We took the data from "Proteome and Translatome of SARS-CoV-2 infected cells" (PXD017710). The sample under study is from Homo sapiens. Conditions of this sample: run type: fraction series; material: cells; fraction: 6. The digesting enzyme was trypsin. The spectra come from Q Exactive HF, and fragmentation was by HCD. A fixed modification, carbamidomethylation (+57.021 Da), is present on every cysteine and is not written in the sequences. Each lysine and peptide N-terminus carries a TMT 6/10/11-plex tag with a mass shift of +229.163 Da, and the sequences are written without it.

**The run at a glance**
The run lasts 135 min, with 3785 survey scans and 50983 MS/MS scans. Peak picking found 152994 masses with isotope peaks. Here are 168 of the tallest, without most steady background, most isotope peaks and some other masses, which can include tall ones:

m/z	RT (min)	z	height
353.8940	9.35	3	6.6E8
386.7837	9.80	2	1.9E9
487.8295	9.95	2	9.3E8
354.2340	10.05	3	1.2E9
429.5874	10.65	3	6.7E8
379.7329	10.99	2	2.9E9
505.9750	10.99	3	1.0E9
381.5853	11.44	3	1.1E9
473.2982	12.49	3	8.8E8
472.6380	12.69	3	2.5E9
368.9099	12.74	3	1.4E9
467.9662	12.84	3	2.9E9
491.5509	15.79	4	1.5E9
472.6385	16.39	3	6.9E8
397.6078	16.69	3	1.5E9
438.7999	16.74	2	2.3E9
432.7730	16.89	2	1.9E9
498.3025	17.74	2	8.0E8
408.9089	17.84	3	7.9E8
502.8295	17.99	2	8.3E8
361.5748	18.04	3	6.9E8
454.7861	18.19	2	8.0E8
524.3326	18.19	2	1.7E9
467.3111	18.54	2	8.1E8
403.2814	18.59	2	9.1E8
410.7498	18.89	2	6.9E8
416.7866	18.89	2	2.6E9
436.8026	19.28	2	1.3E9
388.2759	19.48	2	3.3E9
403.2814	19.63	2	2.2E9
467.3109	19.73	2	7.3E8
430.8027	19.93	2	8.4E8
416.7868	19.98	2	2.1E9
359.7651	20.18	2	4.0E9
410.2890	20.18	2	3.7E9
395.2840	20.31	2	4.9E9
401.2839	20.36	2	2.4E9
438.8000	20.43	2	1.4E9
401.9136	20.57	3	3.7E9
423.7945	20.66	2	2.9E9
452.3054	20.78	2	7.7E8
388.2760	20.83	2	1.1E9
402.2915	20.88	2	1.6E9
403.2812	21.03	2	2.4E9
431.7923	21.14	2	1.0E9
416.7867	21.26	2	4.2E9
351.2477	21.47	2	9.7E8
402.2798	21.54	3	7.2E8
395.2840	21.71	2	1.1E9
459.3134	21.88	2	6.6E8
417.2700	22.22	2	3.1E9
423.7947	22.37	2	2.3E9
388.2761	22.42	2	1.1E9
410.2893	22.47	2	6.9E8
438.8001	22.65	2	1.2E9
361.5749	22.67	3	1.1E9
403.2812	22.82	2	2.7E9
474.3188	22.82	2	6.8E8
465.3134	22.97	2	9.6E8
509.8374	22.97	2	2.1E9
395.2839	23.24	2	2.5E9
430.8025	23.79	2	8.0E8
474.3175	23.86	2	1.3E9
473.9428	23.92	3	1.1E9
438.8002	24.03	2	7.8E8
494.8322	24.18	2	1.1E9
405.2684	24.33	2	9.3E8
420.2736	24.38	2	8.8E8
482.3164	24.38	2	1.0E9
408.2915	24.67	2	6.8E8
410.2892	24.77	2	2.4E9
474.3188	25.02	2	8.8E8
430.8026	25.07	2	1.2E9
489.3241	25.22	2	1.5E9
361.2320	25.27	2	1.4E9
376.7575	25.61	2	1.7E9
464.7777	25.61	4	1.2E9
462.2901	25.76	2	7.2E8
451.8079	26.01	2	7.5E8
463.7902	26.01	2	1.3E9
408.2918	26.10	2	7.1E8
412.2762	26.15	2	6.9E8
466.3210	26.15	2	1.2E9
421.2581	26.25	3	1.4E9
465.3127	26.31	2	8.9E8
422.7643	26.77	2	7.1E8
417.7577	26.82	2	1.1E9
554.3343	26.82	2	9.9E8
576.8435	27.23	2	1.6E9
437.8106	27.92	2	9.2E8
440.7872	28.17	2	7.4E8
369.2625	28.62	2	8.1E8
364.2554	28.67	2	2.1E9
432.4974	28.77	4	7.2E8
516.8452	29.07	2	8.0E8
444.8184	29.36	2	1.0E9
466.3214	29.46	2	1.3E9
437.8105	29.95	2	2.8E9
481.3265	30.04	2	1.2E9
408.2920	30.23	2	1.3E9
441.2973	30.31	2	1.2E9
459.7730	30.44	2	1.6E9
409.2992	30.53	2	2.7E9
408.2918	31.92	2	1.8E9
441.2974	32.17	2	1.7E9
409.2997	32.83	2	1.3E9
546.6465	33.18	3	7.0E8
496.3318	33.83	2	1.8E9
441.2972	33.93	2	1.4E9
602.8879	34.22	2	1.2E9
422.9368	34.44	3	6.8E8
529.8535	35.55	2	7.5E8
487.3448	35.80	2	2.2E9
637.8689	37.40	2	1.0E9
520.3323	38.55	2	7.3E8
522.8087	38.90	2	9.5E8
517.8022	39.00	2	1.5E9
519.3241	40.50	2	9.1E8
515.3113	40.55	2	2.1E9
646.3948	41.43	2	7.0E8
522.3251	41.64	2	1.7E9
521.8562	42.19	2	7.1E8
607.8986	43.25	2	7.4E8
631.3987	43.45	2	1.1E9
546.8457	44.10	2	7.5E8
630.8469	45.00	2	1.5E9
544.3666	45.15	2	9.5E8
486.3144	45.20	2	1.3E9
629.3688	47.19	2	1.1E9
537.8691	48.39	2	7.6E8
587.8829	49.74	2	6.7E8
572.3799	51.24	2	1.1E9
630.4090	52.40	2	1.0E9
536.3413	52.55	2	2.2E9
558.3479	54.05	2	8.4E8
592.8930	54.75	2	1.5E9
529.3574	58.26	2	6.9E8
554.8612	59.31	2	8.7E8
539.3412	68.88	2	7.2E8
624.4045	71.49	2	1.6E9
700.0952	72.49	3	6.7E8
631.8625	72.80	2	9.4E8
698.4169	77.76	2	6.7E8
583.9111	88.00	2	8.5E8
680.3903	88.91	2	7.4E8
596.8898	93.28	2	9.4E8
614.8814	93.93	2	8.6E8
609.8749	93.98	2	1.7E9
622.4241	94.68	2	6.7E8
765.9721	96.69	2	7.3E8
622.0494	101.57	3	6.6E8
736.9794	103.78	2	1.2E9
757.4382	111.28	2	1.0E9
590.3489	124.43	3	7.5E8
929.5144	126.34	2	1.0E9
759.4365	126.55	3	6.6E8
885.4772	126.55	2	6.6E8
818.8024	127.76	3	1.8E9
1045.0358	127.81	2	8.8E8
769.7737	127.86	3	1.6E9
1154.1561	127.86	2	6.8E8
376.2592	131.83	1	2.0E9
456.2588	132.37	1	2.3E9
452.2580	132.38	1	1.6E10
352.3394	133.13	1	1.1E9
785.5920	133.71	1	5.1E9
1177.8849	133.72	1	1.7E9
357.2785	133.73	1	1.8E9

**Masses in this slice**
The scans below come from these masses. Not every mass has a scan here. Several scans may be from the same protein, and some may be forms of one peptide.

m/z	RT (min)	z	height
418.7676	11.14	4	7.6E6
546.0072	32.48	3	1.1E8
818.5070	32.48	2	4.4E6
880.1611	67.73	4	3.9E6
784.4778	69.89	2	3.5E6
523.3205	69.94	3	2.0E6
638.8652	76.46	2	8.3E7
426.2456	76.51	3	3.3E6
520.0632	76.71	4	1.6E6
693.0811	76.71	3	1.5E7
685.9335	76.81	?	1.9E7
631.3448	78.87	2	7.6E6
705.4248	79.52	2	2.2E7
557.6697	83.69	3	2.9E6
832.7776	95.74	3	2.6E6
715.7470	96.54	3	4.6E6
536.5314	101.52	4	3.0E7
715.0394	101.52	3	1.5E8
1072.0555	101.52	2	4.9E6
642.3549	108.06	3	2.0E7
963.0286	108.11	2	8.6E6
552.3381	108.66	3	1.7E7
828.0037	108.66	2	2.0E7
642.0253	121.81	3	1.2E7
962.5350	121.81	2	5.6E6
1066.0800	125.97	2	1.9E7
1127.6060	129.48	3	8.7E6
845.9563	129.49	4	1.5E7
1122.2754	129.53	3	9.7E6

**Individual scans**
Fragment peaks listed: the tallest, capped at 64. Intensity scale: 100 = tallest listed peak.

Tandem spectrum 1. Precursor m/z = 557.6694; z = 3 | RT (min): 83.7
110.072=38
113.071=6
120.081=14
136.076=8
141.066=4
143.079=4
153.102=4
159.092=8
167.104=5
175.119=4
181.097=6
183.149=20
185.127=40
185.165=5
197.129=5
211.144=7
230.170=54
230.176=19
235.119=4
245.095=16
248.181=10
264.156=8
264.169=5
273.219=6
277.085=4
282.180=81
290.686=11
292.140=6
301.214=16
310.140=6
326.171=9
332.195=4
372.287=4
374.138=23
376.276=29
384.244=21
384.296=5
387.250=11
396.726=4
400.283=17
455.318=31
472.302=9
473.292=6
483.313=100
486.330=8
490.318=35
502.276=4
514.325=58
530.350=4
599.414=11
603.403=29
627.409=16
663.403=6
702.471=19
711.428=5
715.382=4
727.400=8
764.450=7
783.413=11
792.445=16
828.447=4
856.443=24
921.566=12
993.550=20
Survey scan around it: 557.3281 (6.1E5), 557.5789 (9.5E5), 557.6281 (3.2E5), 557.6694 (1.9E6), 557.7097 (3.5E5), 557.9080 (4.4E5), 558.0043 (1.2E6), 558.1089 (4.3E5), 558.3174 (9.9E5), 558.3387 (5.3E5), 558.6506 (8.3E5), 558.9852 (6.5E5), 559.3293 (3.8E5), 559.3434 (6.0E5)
Top hit: PGVPM[+15.9949]EIVLNK
Confidence: near certain
Assigned peaks:
| m/z | ion |
|---|---|
| 376.276 | y1 |
| 490.318 | y2 |
| 603.403 | y3 |
| 702.471 | y4 |
| 384.244 | b2 |
| 483.313 | b3 |
| 727.400 | b5 |
| 856.443 | b6 |
| 473.292 | y2-17 |
| 663.403 | b5-64 |
| 792.445 | b6-64 |
| 455.318 | a3 |
| 828.447 | a6 |
| 374.138 | internal PM[+15.9949]E |
| 230.170 | cleaved tag |

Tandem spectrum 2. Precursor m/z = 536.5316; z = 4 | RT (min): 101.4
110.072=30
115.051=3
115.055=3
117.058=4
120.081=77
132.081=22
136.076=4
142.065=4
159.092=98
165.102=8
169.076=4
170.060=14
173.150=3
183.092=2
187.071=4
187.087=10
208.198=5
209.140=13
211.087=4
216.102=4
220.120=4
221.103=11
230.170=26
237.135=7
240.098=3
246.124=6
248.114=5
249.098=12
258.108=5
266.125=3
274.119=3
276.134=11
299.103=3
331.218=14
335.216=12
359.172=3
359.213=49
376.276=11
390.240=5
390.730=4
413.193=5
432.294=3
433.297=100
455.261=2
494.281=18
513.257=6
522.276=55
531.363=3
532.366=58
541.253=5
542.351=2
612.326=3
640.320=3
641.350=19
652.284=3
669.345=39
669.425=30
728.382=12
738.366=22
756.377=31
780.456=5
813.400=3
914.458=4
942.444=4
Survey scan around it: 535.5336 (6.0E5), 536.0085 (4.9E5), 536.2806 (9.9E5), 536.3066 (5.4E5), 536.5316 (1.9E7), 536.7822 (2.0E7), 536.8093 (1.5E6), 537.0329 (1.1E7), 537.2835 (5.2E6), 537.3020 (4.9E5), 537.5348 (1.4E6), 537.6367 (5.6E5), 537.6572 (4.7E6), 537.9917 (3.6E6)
Top hit: EYFSWEGAFQHVGK
Confidence: near certain
Assigned peaks:
| m/z | ion |
|---|---|
| 376.276 | y1 |
| 433.297 | y2 |
| 532.366 | y3 |
| 669.425 | y4 |
| 335.216 | y4^2 |
| 359.213 | b1 |
| 522.276 | b2 |
| 669.345 | b3 |
| 756.377 | b4 |
| 780.456 | y5-17 |
| 390.730 | y5-17^2 |
| 738.366 | b4-18 |
| 331.218 | a1 |
| 494.281 | a2 |
| 641.350 | a3 |
| 728.382 | a4 |
| 187.071 | internal EG |
| 209.140 | internal HV-28 |
| 237.135 | internal HV |
| 240.098 | internal EGA-18 |
| 246.124 | internal SW-28 |
| 258.108 | internal EGA |
| 266.125 | internal QH |
| 274.119 | internal SW |
| 276.134 | internal FQ |
| 413.193 | internal FQH |
| 110.072 | immonium H |
| 120.081 | immonium F |
| 136.076 | immonium Y |
| 159.092 | immonium W |
| 230.170 | cleaved tag |

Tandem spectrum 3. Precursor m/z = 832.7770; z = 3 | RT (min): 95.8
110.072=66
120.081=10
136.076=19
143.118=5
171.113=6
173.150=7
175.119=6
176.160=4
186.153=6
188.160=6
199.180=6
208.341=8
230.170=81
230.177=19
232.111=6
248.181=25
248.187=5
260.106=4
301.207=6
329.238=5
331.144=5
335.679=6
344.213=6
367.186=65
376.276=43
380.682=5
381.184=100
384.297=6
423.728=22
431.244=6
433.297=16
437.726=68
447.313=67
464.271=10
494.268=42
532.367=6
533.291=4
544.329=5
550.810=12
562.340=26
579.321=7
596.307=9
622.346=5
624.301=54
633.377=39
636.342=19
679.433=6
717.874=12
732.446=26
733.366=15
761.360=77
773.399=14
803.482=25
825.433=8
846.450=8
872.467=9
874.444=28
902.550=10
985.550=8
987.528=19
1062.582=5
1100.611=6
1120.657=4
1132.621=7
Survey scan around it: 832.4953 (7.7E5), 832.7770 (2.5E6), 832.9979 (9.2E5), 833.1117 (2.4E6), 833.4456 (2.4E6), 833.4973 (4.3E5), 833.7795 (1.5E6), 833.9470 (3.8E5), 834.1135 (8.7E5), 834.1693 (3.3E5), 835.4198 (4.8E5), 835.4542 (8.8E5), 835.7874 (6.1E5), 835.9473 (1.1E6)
Top hit: AYCHILLGNYCVAVADAK
Confidence: near certain
Assigned peaks:
| m/z | ion |
|---|---|
| 376.276 | y1 |
| 447.313 | y2 |
| 562.340 | y3 |
| 633.377 | y4 |
| 732.446 | y5 |
| 803.482 | y6 |
| 902.550 | y7 |
| 1062.582 | y8 |
| 301.207 | b1 |
| 464.271 | b2 |
| 624.301 | b3 |
| 761.360 | b4 |
| 381.184 | b4^2 |
| 874.444 | b5 |
| 437.726 | b5^2 |
| 987.528 | b6 |
| 494.268 | b6^2 |
| 1100.611 | b7 |
| 550.810 | b7^2 |
| 579.321 | b8^2 |
| 636.342 | b9^2 |
| 717.874 | b10^2 |
| 544.329 | y3-18 |
| 596.307 | a3 |
| 733.366 | a4 |
| 846.450 | a5 |
| 143.118 | internal LG-28 |
| 171.113 | internal LG |
| 232.111 | internal CV-28 |
| 260.106 | internal CV |
| 331.144 | internal CVA |
| 110.072 | immonium H |
| 136.076 | immonium Y |
| 230.170 | cleaved tag |
Likely also present: NSLGGDVLFVGK (2+, m/z 832.49): b2 431.244, y2 433.297, y3 532.367, y4 679.433, b6 773.399, b7 872.467, b8 985.550, y9 1120.657, b9 1132.621

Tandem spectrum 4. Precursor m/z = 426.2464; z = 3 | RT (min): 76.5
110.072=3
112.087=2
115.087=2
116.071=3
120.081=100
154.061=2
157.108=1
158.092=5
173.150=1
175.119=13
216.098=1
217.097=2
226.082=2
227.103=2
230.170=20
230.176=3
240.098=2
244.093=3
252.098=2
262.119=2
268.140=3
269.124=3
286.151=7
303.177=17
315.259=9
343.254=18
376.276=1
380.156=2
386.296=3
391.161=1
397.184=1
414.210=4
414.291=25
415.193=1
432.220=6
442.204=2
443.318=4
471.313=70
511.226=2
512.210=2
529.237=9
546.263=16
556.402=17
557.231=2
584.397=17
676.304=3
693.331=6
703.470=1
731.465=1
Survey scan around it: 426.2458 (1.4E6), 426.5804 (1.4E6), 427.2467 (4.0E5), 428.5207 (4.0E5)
Top hit: LAGLFNEQR
Confidence: near certain
Assigned peaks:
| m/z | ion |
|---|---|
| 175.119 | y1 |
| 303.177 | y2 |
| 432.220 | y3 |
| 546.263 | y4 |
| 693.331 | y5 |
| 343.254 | b1 |
| 414.291 | b2 |
| 471.313 | b3 |
| 584.397 | b4 |
| 731.465 | b5 |
| 157.108 | y1-18 |
| 158.092 | y1-17 |
| 286.151 | y2-17 |
| 414.210 | y3-18 |
| 415.193 | y3-17 |
| 529.237 | y4-17 |
| 676.304 | y5-17 |
| 315.259 | a1 |
| 386.296 | a2 |
| 443.318 | a3 |
| 556.402 | a4 |
| 703.470 | a5 |
| 216.098 | internal NE-28 |
| 226.082 | internal NE-18 |
| 244.093 | internal NE |
| 262.119 | internal FN |
| 391.161 | internal FNE |
| 112.087 | immonium R-17 |
| 120.081 | immonium F |
| 230.170 | cleaved tag |

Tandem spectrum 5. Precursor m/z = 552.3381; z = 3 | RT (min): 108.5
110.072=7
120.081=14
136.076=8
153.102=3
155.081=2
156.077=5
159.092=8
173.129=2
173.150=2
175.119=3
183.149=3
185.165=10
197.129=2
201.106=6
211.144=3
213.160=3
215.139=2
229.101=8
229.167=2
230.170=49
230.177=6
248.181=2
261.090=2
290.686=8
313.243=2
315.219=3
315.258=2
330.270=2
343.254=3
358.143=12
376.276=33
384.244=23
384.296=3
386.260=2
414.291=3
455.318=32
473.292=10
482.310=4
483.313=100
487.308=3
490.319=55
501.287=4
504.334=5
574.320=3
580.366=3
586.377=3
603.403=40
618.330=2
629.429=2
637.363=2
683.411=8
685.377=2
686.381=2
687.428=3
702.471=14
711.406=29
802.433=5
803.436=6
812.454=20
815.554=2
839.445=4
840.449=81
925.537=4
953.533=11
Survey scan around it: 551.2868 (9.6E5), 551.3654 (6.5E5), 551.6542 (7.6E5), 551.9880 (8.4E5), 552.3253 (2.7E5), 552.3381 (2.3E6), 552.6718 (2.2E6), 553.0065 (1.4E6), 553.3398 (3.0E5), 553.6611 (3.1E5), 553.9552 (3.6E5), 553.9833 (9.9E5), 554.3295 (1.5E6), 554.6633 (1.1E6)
Against scan 1, this peptide measures about 15.99 Da lighter. The peaks in common include scan 1's b2, b3, y1, y2, y3 and y4. Moved by the same mass: that scan's b5 to 711.406, b6 to 840.449.
Top hit: PGVPMEIVLNK
Confidence: near certain
Assigned peaks:
| m/z | ion |
|---|---|
| 376.276 | y1 |
| 490.319 | y2 |
| 603.403 | y3 |
| 702.471 | y4 |
| 815.554 | y5 |
| 384.244 | b2 |
| 483.313 | b3 |
| 580.366 | b4 |
| 711.406 | b5 |
| 840.449 | b6 |
| 953.533 | b7 |
| 473.292 | y2-17 |
| 586.377 | y3-17 |
| 455.318 | a3 |
| 683.411 | a5 |
| 812.454 | a6 |
| 925.537 | a7 |
| 185.165 | internal IV-28 |
| 197.129 | internal VP |
| 201.106 | internal PM-28 |
| 213.160 | internal IV |
| 229.101 | internal PM |
| 261.090 | internal ME |
| 358.143 | internal PME |
| 230.170 | cleaved tag |

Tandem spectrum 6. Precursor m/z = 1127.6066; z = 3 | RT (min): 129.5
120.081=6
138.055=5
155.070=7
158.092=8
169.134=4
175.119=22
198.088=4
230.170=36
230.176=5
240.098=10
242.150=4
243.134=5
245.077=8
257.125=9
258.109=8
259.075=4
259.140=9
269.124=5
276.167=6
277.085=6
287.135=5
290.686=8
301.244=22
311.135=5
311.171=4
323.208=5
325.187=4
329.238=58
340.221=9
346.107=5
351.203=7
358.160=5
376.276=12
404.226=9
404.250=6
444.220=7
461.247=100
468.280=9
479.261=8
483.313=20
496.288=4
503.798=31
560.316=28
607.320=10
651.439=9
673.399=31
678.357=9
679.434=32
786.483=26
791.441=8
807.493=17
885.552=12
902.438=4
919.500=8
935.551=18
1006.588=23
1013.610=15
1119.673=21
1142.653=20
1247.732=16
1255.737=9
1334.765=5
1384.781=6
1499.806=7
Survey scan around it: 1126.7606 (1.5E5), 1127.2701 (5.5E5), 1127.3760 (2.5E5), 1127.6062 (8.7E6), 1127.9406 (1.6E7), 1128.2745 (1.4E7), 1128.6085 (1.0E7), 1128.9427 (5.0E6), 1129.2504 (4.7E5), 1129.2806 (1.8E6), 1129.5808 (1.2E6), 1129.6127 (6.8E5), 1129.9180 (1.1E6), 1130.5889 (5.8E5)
Top hit: VPGPVQQALQSAEM[+15.9949]SLDEIEQVILVGGATR
Confidence: near certain
Assigned peaks:
| m/z | ion |
|---|---|
| 175.119 | y1 |
| 276.167 | y2 |
| 404.226 | y4 |
| 461.247 | y5 |
| 560.316 | y6 |
| 673.399 | y7 |
| 786.483 | y8 |
| 885.552 | y9 |
| 1013.610 | y10 |
| 1142.653 | y11 |
| 1255.737 | y12 |
| 1384.781 | y13 |
| 1499.806 | y14 |
| 329.238 | b1 |
| 483.313 | b3 |
| 679.434 | b5 |
| 807.493 | b6 |
| 935.551 | b7 |
| 1006.588 | b8 |
| 1119.673 | b9 |
| 1247.732 | b10 |
| 1334.765 | b11 |
| 158.092 | y1-17 |
| 259.140 | y2-17 |
| 444.220 | y5-17 |
| 301.244 | a1 |
| 651.439 | a5 |
| 240.098 | internal EQ-18 |
| 242.150 | internal LQ |
| 243.134 | internal EI |
| 245.077 | internal DE |
| 257.125 | internal QQ |
| 258.109 | internal EQ |
| 259.075 | internal EM[+15.9949]-18 |
| 269.124 | internal QSA-18 |
| 277.085 | internal EM[+15.9949] |
| 287.135 | internal QSA |
| 325.187 | internal PVQ |
| 351.203 | internal PGPV |
| 358.160 | internal LDE |
| 479.261 | internal PGPVQ |
| 607.320 | internal PGPVQQ |
| 230.170 | cleaved tag |

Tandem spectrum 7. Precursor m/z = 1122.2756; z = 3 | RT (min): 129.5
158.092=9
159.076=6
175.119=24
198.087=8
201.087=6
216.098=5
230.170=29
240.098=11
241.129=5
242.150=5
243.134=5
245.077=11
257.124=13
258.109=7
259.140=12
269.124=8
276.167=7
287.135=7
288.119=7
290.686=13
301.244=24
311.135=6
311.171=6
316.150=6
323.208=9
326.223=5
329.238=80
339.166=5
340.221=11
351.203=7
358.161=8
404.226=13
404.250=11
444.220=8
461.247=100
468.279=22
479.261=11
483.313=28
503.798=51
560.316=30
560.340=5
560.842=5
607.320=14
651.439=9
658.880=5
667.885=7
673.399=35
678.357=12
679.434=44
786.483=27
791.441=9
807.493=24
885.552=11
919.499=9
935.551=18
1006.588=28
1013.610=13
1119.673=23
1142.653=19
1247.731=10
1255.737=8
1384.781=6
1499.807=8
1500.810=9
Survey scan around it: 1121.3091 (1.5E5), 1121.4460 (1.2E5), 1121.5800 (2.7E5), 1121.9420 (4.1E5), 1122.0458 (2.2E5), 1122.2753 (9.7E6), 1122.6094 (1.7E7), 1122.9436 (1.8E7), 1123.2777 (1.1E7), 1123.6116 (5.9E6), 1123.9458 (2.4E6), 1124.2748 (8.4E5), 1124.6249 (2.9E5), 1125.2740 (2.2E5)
Against scan 6, the neutral mass is about 15.99 Da lighter. The peaks in common include scan 6's y7, y8, y9, y10, y11, y12, y13 and y14.
Top hit: VPGPVQQALQSAEMSLDEIEQVILVGGATR
Confidence: near certain
Assigned peaks:
| m/z | ion |
|---|---|
| 175.119 | y1 |
| 276.167 | y2 |
| 404.226 | y4 |
| 461.247 | y5 |
| 560.316 | y6 |
| 673.399 | y7 |
| 786.483 | y8 |
| 885.552 | y9 |
| 1013.610 | y10 |
| 1142.653 | y11 |
| 1255.737 | y12 |
| 1384.781 | y13 |
| 1499.807 | y14 |
| 329.238 | b1 |
| 483.313 | b3 |
| 679.434 | b5 |
| 807.493 | b6 |
| 935.551 | b7 |
| 1006.588 | b8 |
| 1119.673 | b9 |
| 1247.731 | b10 |
| 158.092 | y1-17 |
| 259.140 | y2-17 |
| 444.220 | y5-17 |
| 301.244 | a1 |
| 651.439 | a5 |
| 159.076 | internal SA |
| 198.087 | internal QS-18 |
| 201.087 | internal AE |
| 216.098 | internal QS |
| 240.098 | internal EQ-18 |
| 242.150 | internal LQ |
| 243.134 | internal EI |
| 245.077 | internal DE |
| 257.124 | internal QQ |
| 258.109 | internal EQ |
| 269.124 | internal QSA-18 |
| 287.135 | internal QSA |
| 288.119 | internal SAE |
| 316.150 | internal SLD |
| 351.203 | internal PGPV |
| 358.161 | internal LDE |
| 479.261 | internal PGPVQ |
| 607.320 | internal PGPVQQ |
| 230.170 | cleaved tag |
| 1500.810 | y14 iso1 |

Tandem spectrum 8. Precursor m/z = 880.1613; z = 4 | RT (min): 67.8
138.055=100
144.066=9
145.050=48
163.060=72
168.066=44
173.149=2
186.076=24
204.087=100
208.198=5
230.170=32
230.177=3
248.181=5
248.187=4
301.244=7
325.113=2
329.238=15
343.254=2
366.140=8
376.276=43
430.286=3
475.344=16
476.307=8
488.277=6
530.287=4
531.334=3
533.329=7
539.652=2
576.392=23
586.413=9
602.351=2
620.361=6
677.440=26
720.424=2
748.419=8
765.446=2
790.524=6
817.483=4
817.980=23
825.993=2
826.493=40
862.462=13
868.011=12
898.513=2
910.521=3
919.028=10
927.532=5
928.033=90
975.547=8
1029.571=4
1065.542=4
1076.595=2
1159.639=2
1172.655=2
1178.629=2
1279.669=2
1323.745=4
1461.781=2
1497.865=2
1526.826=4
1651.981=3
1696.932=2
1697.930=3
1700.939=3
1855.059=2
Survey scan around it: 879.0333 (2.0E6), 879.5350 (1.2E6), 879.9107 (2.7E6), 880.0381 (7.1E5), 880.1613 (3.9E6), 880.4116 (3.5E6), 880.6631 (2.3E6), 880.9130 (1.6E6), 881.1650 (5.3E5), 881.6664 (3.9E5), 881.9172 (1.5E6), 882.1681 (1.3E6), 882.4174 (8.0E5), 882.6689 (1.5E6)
Top hit: VFGSQN[+1864.6342]LTTVK isolated at M+1
Confidence: very likely
Assigned peaks:
| m/z | ion |
|---|---|
| 376.276 | y1 |
| 475.344 | y2 |
| 576.392 | y3 |
| 677.440 | y4 |
| 790.524 | y5 |
| 1323.745 | y10 |
| 329.238 | b1 |
| 476.307 | b2 |
| 533.329 | b3 |
| 620.361 | b4 |
| 748.419 | b5 |
| 862.462 | b6 |
| 975.547 | b7 |
| 1076.595 | b8 |
| 602.351 | b4-18 |
| 1159.639 | b9-18 |
| 301.244 | a1 |
| 720.424 | a5 |
| 138.055 | ox HexNAc fragment |
| 144.066 | ox HexNAc fragment |
| 168.066 | ox HexNAc-2H2O |
| 186.076 | ox HexNAc-H2O |
| 204.087 | ox HexNAc |
| 366.140 | ox HexHexNAc |
| 826.493 | Y0^2 |
| 928.033 | Y1^2 |
| 1029.571 | Y2^2 |
| 1651.981 | Y0 |
| 1855.059 | Y1 |
| 230.170 | cleaved tag |

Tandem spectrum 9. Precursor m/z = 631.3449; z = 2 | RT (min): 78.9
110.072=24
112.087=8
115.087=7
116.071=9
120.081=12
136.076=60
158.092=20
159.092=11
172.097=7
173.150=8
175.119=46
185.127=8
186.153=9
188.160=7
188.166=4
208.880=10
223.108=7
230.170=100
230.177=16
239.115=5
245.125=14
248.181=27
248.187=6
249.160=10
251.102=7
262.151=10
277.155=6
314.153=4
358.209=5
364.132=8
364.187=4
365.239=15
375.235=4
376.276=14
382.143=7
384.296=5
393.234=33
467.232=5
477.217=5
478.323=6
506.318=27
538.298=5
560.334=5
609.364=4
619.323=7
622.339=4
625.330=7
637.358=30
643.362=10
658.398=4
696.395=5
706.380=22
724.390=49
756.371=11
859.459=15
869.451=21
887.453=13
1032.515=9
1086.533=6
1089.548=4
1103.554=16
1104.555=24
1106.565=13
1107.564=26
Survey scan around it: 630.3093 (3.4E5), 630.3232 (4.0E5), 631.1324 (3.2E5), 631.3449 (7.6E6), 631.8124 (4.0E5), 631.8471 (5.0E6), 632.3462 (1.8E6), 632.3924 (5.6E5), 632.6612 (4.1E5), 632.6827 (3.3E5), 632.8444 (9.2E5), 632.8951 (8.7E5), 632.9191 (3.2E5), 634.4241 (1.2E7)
Top hit: YIMSYISR
Confidence: near certain
Assigned peaks:
| m/z | ion |
|---|---|
| 175.119 | y1 |
| 262.151 | y2 |
| 375.235 | y3 |
| 538.298 | y4 |
| 625.330 | y5 |
| 756.371 | y6 |
| 869.451 | y7 |
| 393.234 | b1 |
| 506.318 | b2 |
| 637.358 | b3 |
| 724.390 | b4 |
| 887.453 | b5 |
| 158.092 | y1-17 |
| 245.125 | y2-17 |
| 358.209 | y3-17 |
| 706.380 | b4-18 |
| 365.239 | a1 |
| 478.323 | a2 |
| 609.364 | a3 |
| 696.395 | a4 |
| 859.459 | a5 |
| 622.339 | parent-18^2 |
| 223.108 | internal SY-28 |
| 249.160 | internal YI-28 |
| 251.102 | internal SY |
| 277.155 | internal YI |
| 364.132 | internal MSY-18 |
| 364.187 | internal SYI |
| 382.143 | internal MSY |
| 112.087 | immonium R-17 |
| 136.076 | immonium Y |
| 230.170 | cleaved tag |

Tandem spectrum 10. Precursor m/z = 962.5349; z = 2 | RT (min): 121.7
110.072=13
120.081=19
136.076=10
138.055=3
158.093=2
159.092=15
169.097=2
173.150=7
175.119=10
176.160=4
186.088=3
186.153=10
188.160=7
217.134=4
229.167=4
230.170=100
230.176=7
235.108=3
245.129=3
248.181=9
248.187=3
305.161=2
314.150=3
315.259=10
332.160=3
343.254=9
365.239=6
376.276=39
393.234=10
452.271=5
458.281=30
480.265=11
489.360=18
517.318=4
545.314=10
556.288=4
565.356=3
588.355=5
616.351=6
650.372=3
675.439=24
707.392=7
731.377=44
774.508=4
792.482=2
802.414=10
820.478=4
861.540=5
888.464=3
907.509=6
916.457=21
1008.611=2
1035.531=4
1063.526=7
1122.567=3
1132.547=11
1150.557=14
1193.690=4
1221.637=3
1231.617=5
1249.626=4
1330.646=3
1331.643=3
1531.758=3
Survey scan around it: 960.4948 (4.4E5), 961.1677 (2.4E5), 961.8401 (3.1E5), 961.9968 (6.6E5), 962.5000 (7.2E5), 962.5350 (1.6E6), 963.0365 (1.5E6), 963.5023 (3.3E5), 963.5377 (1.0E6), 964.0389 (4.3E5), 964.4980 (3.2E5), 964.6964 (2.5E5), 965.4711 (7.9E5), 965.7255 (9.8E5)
Top hit: LDSADANFSVWIK
Confidence: near certain
Assigned peaks:
| m/z | ion |
|---|---|
| 376.276 | y1 |
| 489.360 | y2 |
| 675.439 | y3 |
| 774.508 | y4 |
| 861.540 | y5 |
| 1008.611 | y6 |
| 1193.690 | y8 |
| 343.254 | b1 |
| 458.281 | b2 |
| 545.314 | b3 |
| 616.351 | b4 |
| 731.377 | b5 |
| 802.414 | b6 |
| 916.457 | b7 |
| 1063.526 | b8 |
| 1150.557 | b9 |
| 1249.626 | b10 |
| 1132.547 | b9-18 |
| 1231.617 | b10-18 |
| 1531.758 | b12-17 |
| 315.259 | a1 |
| 517.318 | a3 |
| 588.355 | a4 |
| 888.464 | a7 |
| 1035.531 | a8 |
| 1122.567 | a9 |
| 1221.637 | a10 |
| 158.093 | internal AN-28 |
| 186.088 | internal AN |
| 235.108 | internal FS |
| 120.081 | immonium F |
| 159.092 | immonium W |
| 230.170 | cleaved tag |

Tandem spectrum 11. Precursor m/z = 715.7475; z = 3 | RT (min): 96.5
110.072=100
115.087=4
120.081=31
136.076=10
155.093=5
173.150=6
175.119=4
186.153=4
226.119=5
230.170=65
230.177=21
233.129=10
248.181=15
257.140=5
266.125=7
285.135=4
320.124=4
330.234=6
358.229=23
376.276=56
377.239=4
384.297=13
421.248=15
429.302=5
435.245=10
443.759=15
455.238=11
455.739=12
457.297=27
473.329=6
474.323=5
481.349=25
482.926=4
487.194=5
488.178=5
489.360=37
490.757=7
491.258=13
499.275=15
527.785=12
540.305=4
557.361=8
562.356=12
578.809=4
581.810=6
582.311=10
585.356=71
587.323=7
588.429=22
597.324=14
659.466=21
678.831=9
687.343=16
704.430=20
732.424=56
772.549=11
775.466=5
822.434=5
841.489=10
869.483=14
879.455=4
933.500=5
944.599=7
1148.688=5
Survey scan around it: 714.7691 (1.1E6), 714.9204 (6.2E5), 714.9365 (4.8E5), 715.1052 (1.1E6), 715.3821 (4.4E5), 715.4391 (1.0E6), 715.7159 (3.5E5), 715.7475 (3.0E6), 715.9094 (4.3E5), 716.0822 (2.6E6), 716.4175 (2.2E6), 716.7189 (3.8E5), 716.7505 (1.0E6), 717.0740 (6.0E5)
Top hit: QVQFHQGFGDLAVLK
Confidence: near certain
Assigned peaks:
| m/z | ion |
|---|---|
| 376.276 | y1 |
| 489.360 | y2 |
| 588.429 | y3 |
| 659.466 | y4 |
| 330.234 | y4^2 |
| 772.549 | y5 |
| 944.599 | y7 |
| 1148.688 | y9 |
| 358.229 | b1 |
| 457.297 | b2 |
| 585.356 | b3 |
| 732.424 | b4 |
| 869.483 | b5 |
| 435.245 | b5^2 |
| 499.275 | b6^2 |
| 527.785 | b7^2 |
| 687.343 | b10^2 |
| 490.757 | b6-17^2 |
| 678.831 | b10-17^2 |
| 429.302 | a2 |
| 557.361 | a3 |
| 704.430 | a4 |
| 841.489 | a5 |
| 257.140 | internal FH-28 |
| 266.125 | internal HQ |
| 285.135 | internal FH |
| 320.124 | internal FGD |
| 110.072 | immonium H |
| 120.081 | immonium F |
| 230.170 | cleaved tag |

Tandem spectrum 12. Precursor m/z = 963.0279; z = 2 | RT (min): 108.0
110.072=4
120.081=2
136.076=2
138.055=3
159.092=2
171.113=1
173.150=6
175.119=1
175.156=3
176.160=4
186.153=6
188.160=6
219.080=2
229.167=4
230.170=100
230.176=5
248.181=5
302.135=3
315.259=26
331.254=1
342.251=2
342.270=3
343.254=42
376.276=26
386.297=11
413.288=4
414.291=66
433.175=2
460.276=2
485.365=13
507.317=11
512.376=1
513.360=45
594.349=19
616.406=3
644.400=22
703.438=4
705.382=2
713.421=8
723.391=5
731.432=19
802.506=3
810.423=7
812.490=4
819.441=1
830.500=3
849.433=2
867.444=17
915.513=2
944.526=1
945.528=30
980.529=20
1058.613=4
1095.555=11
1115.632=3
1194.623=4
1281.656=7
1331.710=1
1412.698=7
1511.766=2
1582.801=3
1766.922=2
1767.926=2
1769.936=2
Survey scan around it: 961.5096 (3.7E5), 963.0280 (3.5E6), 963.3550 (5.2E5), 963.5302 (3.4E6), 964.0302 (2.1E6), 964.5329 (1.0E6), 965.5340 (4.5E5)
Top hit: LAVMSVDLGSESMK
Confidence: near certain
Assigned peaks:
| m/z | ion |
|---|---|
| 376.276 | y1 |
| 507.317 | y2 |
| 594.349 | y3 |
| 723.391 | y4 |
| 810.423 | y5 |
| 867.444 | y6 |
| 980.529 | y7 |
| 1095.555 | y8 |
| 1194.623 | y9 |
| 1281.656 | y10 |
| 1412.698 | y11 |
| 1511.766 | y12 |
| 1582.801 | y13 |
| 343.254 | b1 |
| 414.291 | b2 |
| 513.360 | b3 |
| 644.400 | b4 |
| 731.432 | b5 |
| 830.500 | b6 |
| 945.528 | b7 |
| 1058.613 | b8 |
| 1115.632 | b9 |
| 1331.710 | b11 |
| 705.382 | y4-18 |
| 849.433 | y6-18 |
| 713.421 | b5-18 |
| 812.490 | b6-18 |
| 315.259 | a1 |
| 386.297 | a2 |
| 485.365 | a3 |
| 616.406 | a4 |
| 703.438 | a5 |
| 802.506 | a6 |
| 171.113 | internal AV |
| 219.080 | internal MS |
| 302.135 | internal SVD |
| 433.175 | internal MSVD |
| 230.170 | cleaved tag |

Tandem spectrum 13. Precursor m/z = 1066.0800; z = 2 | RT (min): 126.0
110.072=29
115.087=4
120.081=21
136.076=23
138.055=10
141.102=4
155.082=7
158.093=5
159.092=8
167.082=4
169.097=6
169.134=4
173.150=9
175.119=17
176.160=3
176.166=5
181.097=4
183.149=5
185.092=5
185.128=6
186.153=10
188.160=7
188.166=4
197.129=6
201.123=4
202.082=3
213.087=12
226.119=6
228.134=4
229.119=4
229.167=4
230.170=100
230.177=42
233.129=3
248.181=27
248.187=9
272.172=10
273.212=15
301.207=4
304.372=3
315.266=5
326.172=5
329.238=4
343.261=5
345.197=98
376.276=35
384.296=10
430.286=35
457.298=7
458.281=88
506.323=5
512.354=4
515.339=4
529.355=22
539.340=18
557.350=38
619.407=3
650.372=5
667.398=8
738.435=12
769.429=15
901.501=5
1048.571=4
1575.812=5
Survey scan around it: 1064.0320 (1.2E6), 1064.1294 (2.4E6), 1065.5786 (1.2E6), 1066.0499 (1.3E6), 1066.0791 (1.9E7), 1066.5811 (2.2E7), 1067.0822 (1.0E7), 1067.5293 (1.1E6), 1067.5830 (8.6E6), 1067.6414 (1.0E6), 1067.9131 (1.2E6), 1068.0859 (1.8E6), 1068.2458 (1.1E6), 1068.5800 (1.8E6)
Top hit: DLVPDLSNFYAQYK
Confidence: near certain
Assigned peaks:
| m/z | ion |
|---|---|
| 376.276 | y1 |
| 539.340 | y2 |
| 667.398 | y3 |
| 738.435 | y4 |
| 901.501 | y5 |
| 1048.571 | y6 |
| 345.197 | b1 |
| 458.281 | b2 |
| 557.350 | b3 |
| 769.429 | b5 |
| 650.372 | y3-17 |
| 430.286 | a2 |
| 529.355 | a3 |
| 169.134 | internal VP-28 |
| 185.092 | internal PD-28 |
| 197.129 | internal VP |
| 201.123 | internal LS |
| 202.082 | internal SN |
| 213.087 | internal PD |
| 229.119 | internal DL |
| 326.172 | internal PDL |
| 120.081 | immonium F |
| 136.076 | immonium Y |
| 230.170 | cleaved tag |

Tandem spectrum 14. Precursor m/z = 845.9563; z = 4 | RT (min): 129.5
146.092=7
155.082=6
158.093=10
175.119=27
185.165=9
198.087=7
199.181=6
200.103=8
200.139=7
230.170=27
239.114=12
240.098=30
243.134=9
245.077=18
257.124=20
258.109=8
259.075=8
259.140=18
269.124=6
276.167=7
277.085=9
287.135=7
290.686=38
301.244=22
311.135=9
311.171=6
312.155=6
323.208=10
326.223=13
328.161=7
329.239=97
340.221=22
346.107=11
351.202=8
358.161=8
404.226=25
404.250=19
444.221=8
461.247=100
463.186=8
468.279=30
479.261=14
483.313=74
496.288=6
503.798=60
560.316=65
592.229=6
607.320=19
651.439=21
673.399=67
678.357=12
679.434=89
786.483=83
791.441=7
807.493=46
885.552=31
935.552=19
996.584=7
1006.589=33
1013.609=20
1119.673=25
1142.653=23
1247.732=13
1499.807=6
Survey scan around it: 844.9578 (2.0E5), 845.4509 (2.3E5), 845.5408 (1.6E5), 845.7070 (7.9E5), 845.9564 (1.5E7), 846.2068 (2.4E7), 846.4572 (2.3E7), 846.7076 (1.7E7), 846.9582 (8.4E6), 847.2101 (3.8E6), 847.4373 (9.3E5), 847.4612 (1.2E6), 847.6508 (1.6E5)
The same neutral mass as scan 6, at another charge and at about the same time. The peaks in common include scan 6's y5, y6, y7, y8, y9, y10, y11 and y14.
Top hit: VPGPVQQALQSAEM[+15.9949]SLDEIEQVILVGGATR
Confidence: near certain
Assigned peaks:
| m/z | ion |
|---|---|
| 175.119 | y1 |
| 276.167 | y2 |
| 404.226 | y4 |
| 461.247 | y5 |
| 560.316 | y6 |
| 673.399 | y7 |
| 786.483 | y8 |
| 885.552 | y9 |
| 1013.609 | y10 |
| 1142.653 | y11 |
| 1499.807 | y14 |
| 329.239 | b1 |
| 483.313 | b3 |
| 679.434 | b5 |
| 807.493 | b6 |
| 935.552 | b7 |
| 1006.589 | b8 |
| 1119.673 | b9 |
| 1247.732 | b10 |
| 158.093 | y1-17 |
| 259.140 | y2-17 |
| 444.221 | y5-17 |
| 996.584 | y10-17 |
| 301.244 | a1 |
| 651.439 | a5 |
| 155.082 | internal PG |
| 200.103 | internal QA |
| 240.098 | internal EQ-18 |
| 243.134 | internal EI |
| 245.077 | internal DE |
| 257.124 | internal QQ |
| 258.109 | internal EQ |
| 259.075 | internal EM[+15.9949]-18 |
| 269.124 | internal QSA-18 |
| 277.085 | internal EM[+15.9949] |
| 287.135 | internal QSA |
| 328.161 | internal QQA |
| 351.202 | internal PGPV |
| 358.161 | internal LDE |
| 463.186 | internal M[+15.9949]SLD |
| 479.261 | internal PGPVQ |
| 607.320 | internal PGPVQQ |
| 230.170 | cleaved tag |

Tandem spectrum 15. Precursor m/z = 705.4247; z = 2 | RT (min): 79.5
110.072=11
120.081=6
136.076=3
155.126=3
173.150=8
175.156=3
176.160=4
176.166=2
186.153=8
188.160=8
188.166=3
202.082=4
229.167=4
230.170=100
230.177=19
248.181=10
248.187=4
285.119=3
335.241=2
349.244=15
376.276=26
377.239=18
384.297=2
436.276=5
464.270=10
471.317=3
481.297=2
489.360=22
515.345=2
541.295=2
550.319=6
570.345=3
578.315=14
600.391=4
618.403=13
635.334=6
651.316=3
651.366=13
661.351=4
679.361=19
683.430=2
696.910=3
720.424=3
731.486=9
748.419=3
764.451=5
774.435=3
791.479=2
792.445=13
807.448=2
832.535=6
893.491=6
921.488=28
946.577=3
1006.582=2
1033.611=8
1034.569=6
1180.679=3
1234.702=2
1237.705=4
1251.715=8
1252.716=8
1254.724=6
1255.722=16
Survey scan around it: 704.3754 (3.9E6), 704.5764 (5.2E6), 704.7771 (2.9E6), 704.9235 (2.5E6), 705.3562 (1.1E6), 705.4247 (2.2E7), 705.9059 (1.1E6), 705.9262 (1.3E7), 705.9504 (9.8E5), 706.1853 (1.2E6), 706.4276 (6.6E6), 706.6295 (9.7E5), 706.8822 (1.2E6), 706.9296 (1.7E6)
Top hit: FSNTLELK
Confidence: near certain
Assigned peaks:
| m/z | ion |
|---|---|
| 376.276 | y1 |
| 489.360 | y2 |
| 618.403 | y3 |
| 731.486 | y4 |
| 832.535 | y5 |
| 946.577 | y6 |
| 1033.611 | y7 |
| 377.239 | b1 |
| 464.270 | b2 |
| 578.315 | b3 |
| 679.361 | b4 |
| 792.445 | b5 |
| 921.488 | b6 |
| 1034.569 | b7 |
| 600.391 | y3-18 |
| 661.351 | b4-18 |
| 774.435 | b5-18 |
| 349.244 | a1 |
| 436.276 | a2 |
| 550.319 | a3 |
| 651.366 | a4 |
| 764.451 | a5 |
| 893.491 | a6 |
| 1006.582 | a7 |
| 696.910 | parent-17^2 |
| 202.082 | internal SN |
| 120.081 | immonium F |
| 230.170 | cleaved tag |

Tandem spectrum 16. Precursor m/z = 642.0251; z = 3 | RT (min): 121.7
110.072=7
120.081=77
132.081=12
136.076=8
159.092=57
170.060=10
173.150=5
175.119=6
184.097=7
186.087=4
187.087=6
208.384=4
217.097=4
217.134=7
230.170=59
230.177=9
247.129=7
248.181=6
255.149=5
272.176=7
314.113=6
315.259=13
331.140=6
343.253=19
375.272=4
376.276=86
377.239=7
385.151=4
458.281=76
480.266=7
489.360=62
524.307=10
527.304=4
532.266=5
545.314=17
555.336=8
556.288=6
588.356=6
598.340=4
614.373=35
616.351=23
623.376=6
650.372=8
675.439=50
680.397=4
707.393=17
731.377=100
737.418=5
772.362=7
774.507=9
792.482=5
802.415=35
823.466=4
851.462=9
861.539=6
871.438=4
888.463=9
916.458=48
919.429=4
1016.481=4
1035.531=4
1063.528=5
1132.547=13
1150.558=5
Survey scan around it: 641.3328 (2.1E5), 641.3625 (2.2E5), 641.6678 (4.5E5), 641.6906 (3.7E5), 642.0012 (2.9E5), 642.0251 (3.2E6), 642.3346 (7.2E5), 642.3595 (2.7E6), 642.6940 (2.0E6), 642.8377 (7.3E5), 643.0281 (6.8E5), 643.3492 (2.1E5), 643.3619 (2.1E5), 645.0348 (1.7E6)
Same neutral mass as scan 10, in a different charge state and at about the same time. Shared peaks include scan 10's b7, b8, b9, y1, y2, y3, y4 and y5.
Top hit: LDSADANFSVWIK
Confidence: near certain
Assigned peaks:
| m/z | ion |
|---|---|
| 376.276 | y1 |
| 489.360 | y2 |
| 675.439 | y3 |
| 774.507 | y4 |
| 861.539 | y5 |
| 343.253 | b1 |
| 458.281 | b2 |
| 545.314 | b3 |
| 616.351 | b4 |
| 731.377 | b5 |
| 802.415 | b6 |
| 916.458 | b7 |
| 1063.528 | b8 |
| 1150.558 | b9 |
| 527.304 | b3-18 |
| 598.340 | b4-18 |
| 1132.547 | b9-18 |
| 315.259 | a1 |
| 588.356 | a4 |
| 888.463 | a7 |
| 1035.531 | a8 |
| 186.087 | internal AN |
| 120.081 | immonium F |
| 159.092 | immonium W |
| 230.170 | cleaved tag |

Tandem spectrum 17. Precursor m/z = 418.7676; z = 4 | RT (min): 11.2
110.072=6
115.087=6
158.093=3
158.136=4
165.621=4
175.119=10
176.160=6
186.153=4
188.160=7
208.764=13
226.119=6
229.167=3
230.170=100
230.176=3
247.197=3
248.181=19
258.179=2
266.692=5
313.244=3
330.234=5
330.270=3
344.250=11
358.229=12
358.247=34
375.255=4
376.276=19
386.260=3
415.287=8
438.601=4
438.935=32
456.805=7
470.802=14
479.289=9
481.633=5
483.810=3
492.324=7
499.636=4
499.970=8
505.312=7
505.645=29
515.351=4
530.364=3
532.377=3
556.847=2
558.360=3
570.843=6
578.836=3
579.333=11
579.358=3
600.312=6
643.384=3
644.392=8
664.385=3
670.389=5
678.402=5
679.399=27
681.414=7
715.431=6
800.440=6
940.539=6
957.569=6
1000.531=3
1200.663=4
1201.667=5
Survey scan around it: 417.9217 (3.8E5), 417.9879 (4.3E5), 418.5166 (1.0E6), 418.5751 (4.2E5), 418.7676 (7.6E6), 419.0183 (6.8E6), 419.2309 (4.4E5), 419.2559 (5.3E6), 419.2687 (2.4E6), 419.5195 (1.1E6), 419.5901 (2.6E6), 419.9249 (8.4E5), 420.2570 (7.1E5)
Top hit: QKPQAERK
Confidence: near certain
Assigned peaks:
| m/z | ion |
|---|---|
| 376.276 | y1 |
| 532.377 | y2 |
| 266.692 | y2^2 |
| 957.569 | y6 |
| 479.289 | y6^2 |
| 358.229 | b1 |
| 358.247 | b2^2 |
| 470.802 | b4^2 |
| 570.843 | b6^2 |
| 515.351 | y2-17 |
| 258.179 | y2-17^2 |
| 644.392 | y3-17 |
| 715.431 | y4-17 |
| 940.539 | y6-17 |
| 330.234 | a1 |
| 230.170 | cleaved tag |

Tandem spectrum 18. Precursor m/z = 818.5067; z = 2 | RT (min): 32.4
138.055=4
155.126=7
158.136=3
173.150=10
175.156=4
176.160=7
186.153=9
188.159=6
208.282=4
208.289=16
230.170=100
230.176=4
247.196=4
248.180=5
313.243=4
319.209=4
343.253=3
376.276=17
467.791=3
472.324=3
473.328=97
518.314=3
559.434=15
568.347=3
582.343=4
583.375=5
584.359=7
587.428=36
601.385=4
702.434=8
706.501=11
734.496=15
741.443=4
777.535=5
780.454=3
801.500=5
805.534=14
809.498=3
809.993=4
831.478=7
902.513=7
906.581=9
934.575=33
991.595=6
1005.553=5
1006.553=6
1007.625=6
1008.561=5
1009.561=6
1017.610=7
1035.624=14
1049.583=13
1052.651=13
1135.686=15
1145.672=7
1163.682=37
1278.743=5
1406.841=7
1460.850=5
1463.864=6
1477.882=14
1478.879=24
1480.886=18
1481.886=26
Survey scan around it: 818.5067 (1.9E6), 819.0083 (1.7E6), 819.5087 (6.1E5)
Top hit: KFAETQPK
Confidence: near certain
Assigned peaks:
| m/z | ion |
|---|---|
| 376.276 | y1 |
| 473.328 | y2 |
| 601.385 | y3 |
| 702.434 | y4 |
| 831.478 | y5 |
| 902.513 | y6 |
| 1049.583 | y7 |
| 587.428 | b1 |
| 734.496 | b2 |
| 805.534 | b3 |
| 934.575 | b4 |
| 467.791 | b4^2 |
| 1035.624 | b5 |
| 518.314 | b5^2 |
| 1163.682 | b6 |
| 582.343 | b6^2 |
| 583.375 | y3-18 |
| 584.359 | y3-17 |
| 1017.610 | b5-18 |
| 1145.672 | b6-18 |
| 559.434 | a1 |
| 706.501 | a2 |
| 777.535 | a3 |
| 906.581 | a4 |
| 1007.625 | a5 |
| 1135.686 | a6 |
| 809.498 | parent-18^2 |
| 809.993 | parent-17^2 |
| 230.170 | cleaved tag |

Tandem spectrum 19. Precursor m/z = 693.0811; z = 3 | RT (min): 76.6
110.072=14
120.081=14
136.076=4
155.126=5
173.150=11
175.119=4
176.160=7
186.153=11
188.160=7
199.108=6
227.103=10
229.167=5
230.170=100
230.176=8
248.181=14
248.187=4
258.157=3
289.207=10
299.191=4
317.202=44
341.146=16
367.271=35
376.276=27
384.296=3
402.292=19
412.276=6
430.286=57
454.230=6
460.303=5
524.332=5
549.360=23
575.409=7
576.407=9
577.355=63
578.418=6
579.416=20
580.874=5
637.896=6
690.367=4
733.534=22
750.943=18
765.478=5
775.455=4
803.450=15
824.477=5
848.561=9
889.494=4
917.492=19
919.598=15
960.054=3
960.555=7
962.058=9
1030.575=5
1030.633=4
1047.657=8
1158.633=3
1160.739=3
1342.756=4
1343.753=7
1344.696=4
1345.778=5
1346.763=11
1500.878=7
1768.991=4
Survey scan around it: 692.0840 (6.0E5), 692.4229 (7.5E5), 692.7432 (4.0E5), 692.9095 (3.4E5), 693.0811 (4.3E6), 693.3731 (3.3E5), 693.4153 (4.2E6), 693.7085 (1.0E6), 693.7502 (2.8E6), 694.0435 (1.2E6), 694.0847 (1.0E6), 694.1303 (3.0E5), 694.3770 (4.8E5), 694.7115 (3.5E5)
Top hit: SLFPENLQADKK
Confidence: near certain
Assigned peaks:
| m/z | ion |
|---|---|
| 376.276 | y1 |
| 733.534 | y2 |
| 367.271 | y2^2 |
| 848.561 | y3 |
| 919.598 | y4 |
| 460.303 | y4^2 |
| 1047.657 | y5 |
| 524.332 | y5^2 |
| 1160.739 | y6 |
| 580.874 | y6^2 |
| 637.896 | y7^2 |
| 1500.878 | y9 |
| 750.943 | y9^2 |
| 824.477 | y10^2 |
| 317.202 | b1 |
| 430.286 | b2 |
| 577.355 | b3 |
| 803.450 | b5 |
| 917.492 | b6 |
| 1030.575 | b7 |
| 1158.633 | b8 |
| 1344.696 | b10 |
| 1030.633 | y5-17 |
| 412.276 | b2-18 |
| 289.207 | a1 |
| 402.292 | a2 |
| 549.360 | a3 |
| 775.455 | a5 |
| 889.494 | a6 |
| 199.108 | internal PE-28 |
| 227.103 | internal PE |
| 341.146 | internal PEN |
| 454.230 | internal PENL |
| 120.081 | immonium F |
| 230.170 | cleaved tag |

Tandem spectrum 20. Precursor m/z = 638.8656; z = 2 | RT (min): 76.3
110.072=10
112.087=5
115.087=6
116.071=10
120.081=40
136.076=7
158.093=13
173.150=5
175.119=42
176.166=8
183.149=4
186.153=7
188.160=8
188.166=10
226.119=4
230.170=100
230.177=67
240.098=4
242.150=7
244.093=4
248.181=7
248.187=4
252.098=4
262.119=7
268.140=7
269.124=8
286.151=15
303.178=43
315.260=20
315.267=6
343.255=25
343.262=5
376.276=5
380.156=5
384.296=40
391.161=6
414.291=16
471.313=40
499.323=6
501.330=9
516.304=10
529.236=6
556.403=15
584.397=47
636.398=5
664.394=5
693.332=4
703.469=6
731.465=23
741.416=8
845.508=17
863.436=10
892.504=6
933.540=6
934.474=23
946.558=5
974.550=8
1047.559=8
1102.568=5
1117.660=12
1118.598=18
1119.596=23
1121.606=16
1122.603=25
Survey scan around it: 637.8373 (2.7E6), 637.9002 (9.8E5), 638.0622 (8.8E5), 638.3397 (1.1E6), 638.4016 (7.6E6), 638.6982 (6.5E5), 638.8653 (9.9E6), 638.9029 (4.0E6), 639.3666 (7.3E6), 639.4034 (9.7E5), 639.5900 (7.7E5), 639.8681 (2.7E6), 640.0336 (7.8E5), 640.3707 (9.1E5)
Same neutral mass as scan 4, at another charge and at about the same time. Shared peaks include that scan's b1, b2, b3, b4, b5, y1, y2 and y5.
Top hit: LAGLFNEQR
Confidence: near certain
Assigned peaks:
| m/z | ion |
|---|---|
| 175.119 | y1 |
| 303.178 | y2 |
| 693.332 | y5 |
| 863.436 | y7 |
| 934.474 | y8 |
| 343.255 | b1 |
| 414.291 | b2 |
| 471.313 | b3 |
| 584.397 | b4 |
| 731.465 | b5 |
| 845.508 | b6 |
| 974.550 | b7 |
| 158.093 | y1-17 |
| 286.151 | y2-17 |
| 529.236 | y4-17 |
| 315.260 | a1 |
| 556.403 | a4 |
| 703.469 | a5 |
| 946.558 | a7 |
| 242.150 | internal AGL |
| 244.093 | internal NE |
| 262.119 | internal FN |
| 391.161 | internal FNE |
| 112.087 | immonium R-17 |
| 120.081 | immonium F |
| 230.170 | cleaved tag |

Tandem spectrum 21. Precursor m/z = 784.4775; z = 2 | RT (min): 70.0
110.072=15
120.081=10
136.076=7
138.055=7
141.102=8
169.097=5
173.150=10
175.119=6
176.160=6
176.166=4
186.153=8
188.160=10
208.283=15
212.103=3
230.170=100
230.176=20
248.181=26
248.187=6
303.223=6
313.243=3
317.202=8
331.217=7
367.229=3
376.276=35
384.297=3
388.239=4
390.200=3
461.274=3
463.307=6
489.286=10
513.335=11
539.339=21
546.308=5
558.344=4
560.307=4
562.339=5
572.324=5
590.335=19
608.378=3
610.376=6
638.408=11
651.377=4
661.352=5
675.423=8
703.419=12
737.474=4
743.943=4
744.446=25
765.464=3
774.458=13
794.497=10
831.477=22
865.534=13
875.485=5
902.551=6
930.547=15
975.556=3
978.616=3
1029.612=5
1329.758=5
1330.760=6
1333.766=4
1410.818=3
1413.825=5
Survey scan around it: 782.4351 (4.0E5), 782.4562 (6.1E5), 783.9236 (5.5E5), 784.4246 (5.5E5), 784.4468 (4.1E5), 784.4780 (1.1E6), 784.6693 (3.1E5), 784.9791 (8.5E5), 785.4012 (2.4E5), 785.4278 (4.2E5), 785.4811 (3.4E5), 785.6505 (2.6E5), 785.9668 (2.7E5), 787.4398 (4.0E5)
Top hit: TGTTIAGVVYK
Confidence: near certain
Assigned peaks:
| m/z | ion |
|---|---|
| 376.276 | y1 |
| 539.339 | y2 |
| 638.408 | y3 |
| 737.474 | y4 |
| 794.497 | y5 |
| 865.534 | y6 |
| 978.616 | y7 |
| 331.217 | b1 |
| 388.239 | b2 |
| 489.286 | b3 |
| 590.335 | b4 |
| 703.419 | b5 |
| 774.458 | b6 |
| 831.477 | b7 |
| 930.547 | b8 |
| 1029.612 | b9 |
| 572.324 | b4-18 |
| 303.223 | a1 |
| 562.339 | a4 |
| 675.423 | a5 |
| 902.551 | a8 |
| 136.076 | immonium Y |
| 230.170 | cleaved tag |

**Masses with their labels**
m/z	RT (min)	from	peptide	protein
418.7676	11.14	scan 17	QKPQAERK	EEF1G
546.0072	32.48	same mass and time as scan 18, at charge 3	KFAETQPK	EEF1G
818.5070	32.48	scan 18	KFAETQPK	EEF1G
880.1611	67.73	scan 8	VFGSQN[+1864.6342]LTTVK isolated at M+1	HYOU1
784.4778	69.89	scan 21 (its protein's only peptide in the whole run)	TGTTIAGVVYK	PSMB7 (rests on one peptide)
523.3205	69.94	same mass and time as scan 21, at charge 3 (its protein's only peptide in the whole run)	TGTTIAGVVYK	PSMB7 (rests on one peptide)
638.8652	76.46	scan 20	LAGLFNEQR	HYOU1
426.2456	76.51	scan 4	LAGLFNEQR	HYOU1
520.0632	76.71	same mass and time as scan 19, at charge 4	SLFPENLQADKK	MYO1E
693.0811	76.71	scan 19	SLFPENLQADKK	MYO1E
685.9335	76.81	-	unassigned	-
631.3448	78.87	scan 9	YIMSYISR	MYO1E
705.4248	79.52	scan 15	FSNTLELK	MYO1E
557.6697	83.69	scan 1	PGVPM[+15.9949]EIVLNK	HYOU1
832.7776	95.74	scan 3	AYCHILLGNYCVAVADAK	SUGT1
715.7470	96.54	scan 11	QVQFHQGFGDLAVLK	MYO1E
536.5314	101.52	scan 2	EYFSWEGAFQHVGK	EEF1G
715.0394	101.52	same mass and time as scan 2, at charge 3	EYFSWEGAFQHVGK	EEF1G
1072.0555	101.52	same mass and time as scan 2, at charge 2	EYFSWEGAFQHVGK	EEF1G
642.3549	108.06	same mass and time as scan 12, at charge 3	LAVMSVDLGSESMK	HYOU1
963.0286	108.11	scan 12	LAVMSVDLGSESMK	HYOU1
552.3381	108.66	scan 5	PGVPMEIVLNK	HYOU1
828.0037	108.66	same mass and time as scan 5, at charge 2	PGVPMEIVLNK	HYOU1
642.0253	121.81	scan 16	LDSADANFSVWIK	a variant or close relative of SUGT1
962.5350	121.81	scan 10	LDSADANFSVWIK	a variant or close relative of SUGT1
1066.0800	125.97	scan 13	DLVPDLSNFYAQYK	SDHB
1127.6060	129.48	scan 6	VPGPVQQALQSAEM[+15.9949]SLDEIEQVILVGGATR	HYOU1
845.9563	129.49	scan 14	VPGPVQQALQSAEM[+15.9949]SLDEIEQVILVGGATR	HYOU1
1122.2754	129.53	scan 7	VPGPVQQALQSAEMSLDEIEQVILVGGATR	HYOU1

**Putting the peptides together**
- Scans 1, 4, 5, 6, 7, 8, 12, 14 and 20: 5 peptides of Hypoxia up-regulated protein 1 (HYOU1, Q9Y4L1). These scans cover residues 33-46, 52-62, 283-291, 359-388 and 510-520 of its 999 residues.
- Scans 2, 17 and 18: 3 peptides of Elongation factor 1-gamma (EEF1G, P26641). These scans cover residues 220-227, 242-249 and 415-428 of its 437 residues.
- Scans 3, 10 and 16: 2 peptides of Protein SGT1 homolog (SUGT1, Q9Y2Z0) or of its close relatives.
- Scans 9, 11, 15 and 19: 4 peptides of Unconventional myosin-Ie (MYO1E, Q12965). These scans cover residues 124-131, 544-555, 873-880 and 896-910 of its 1108 residues.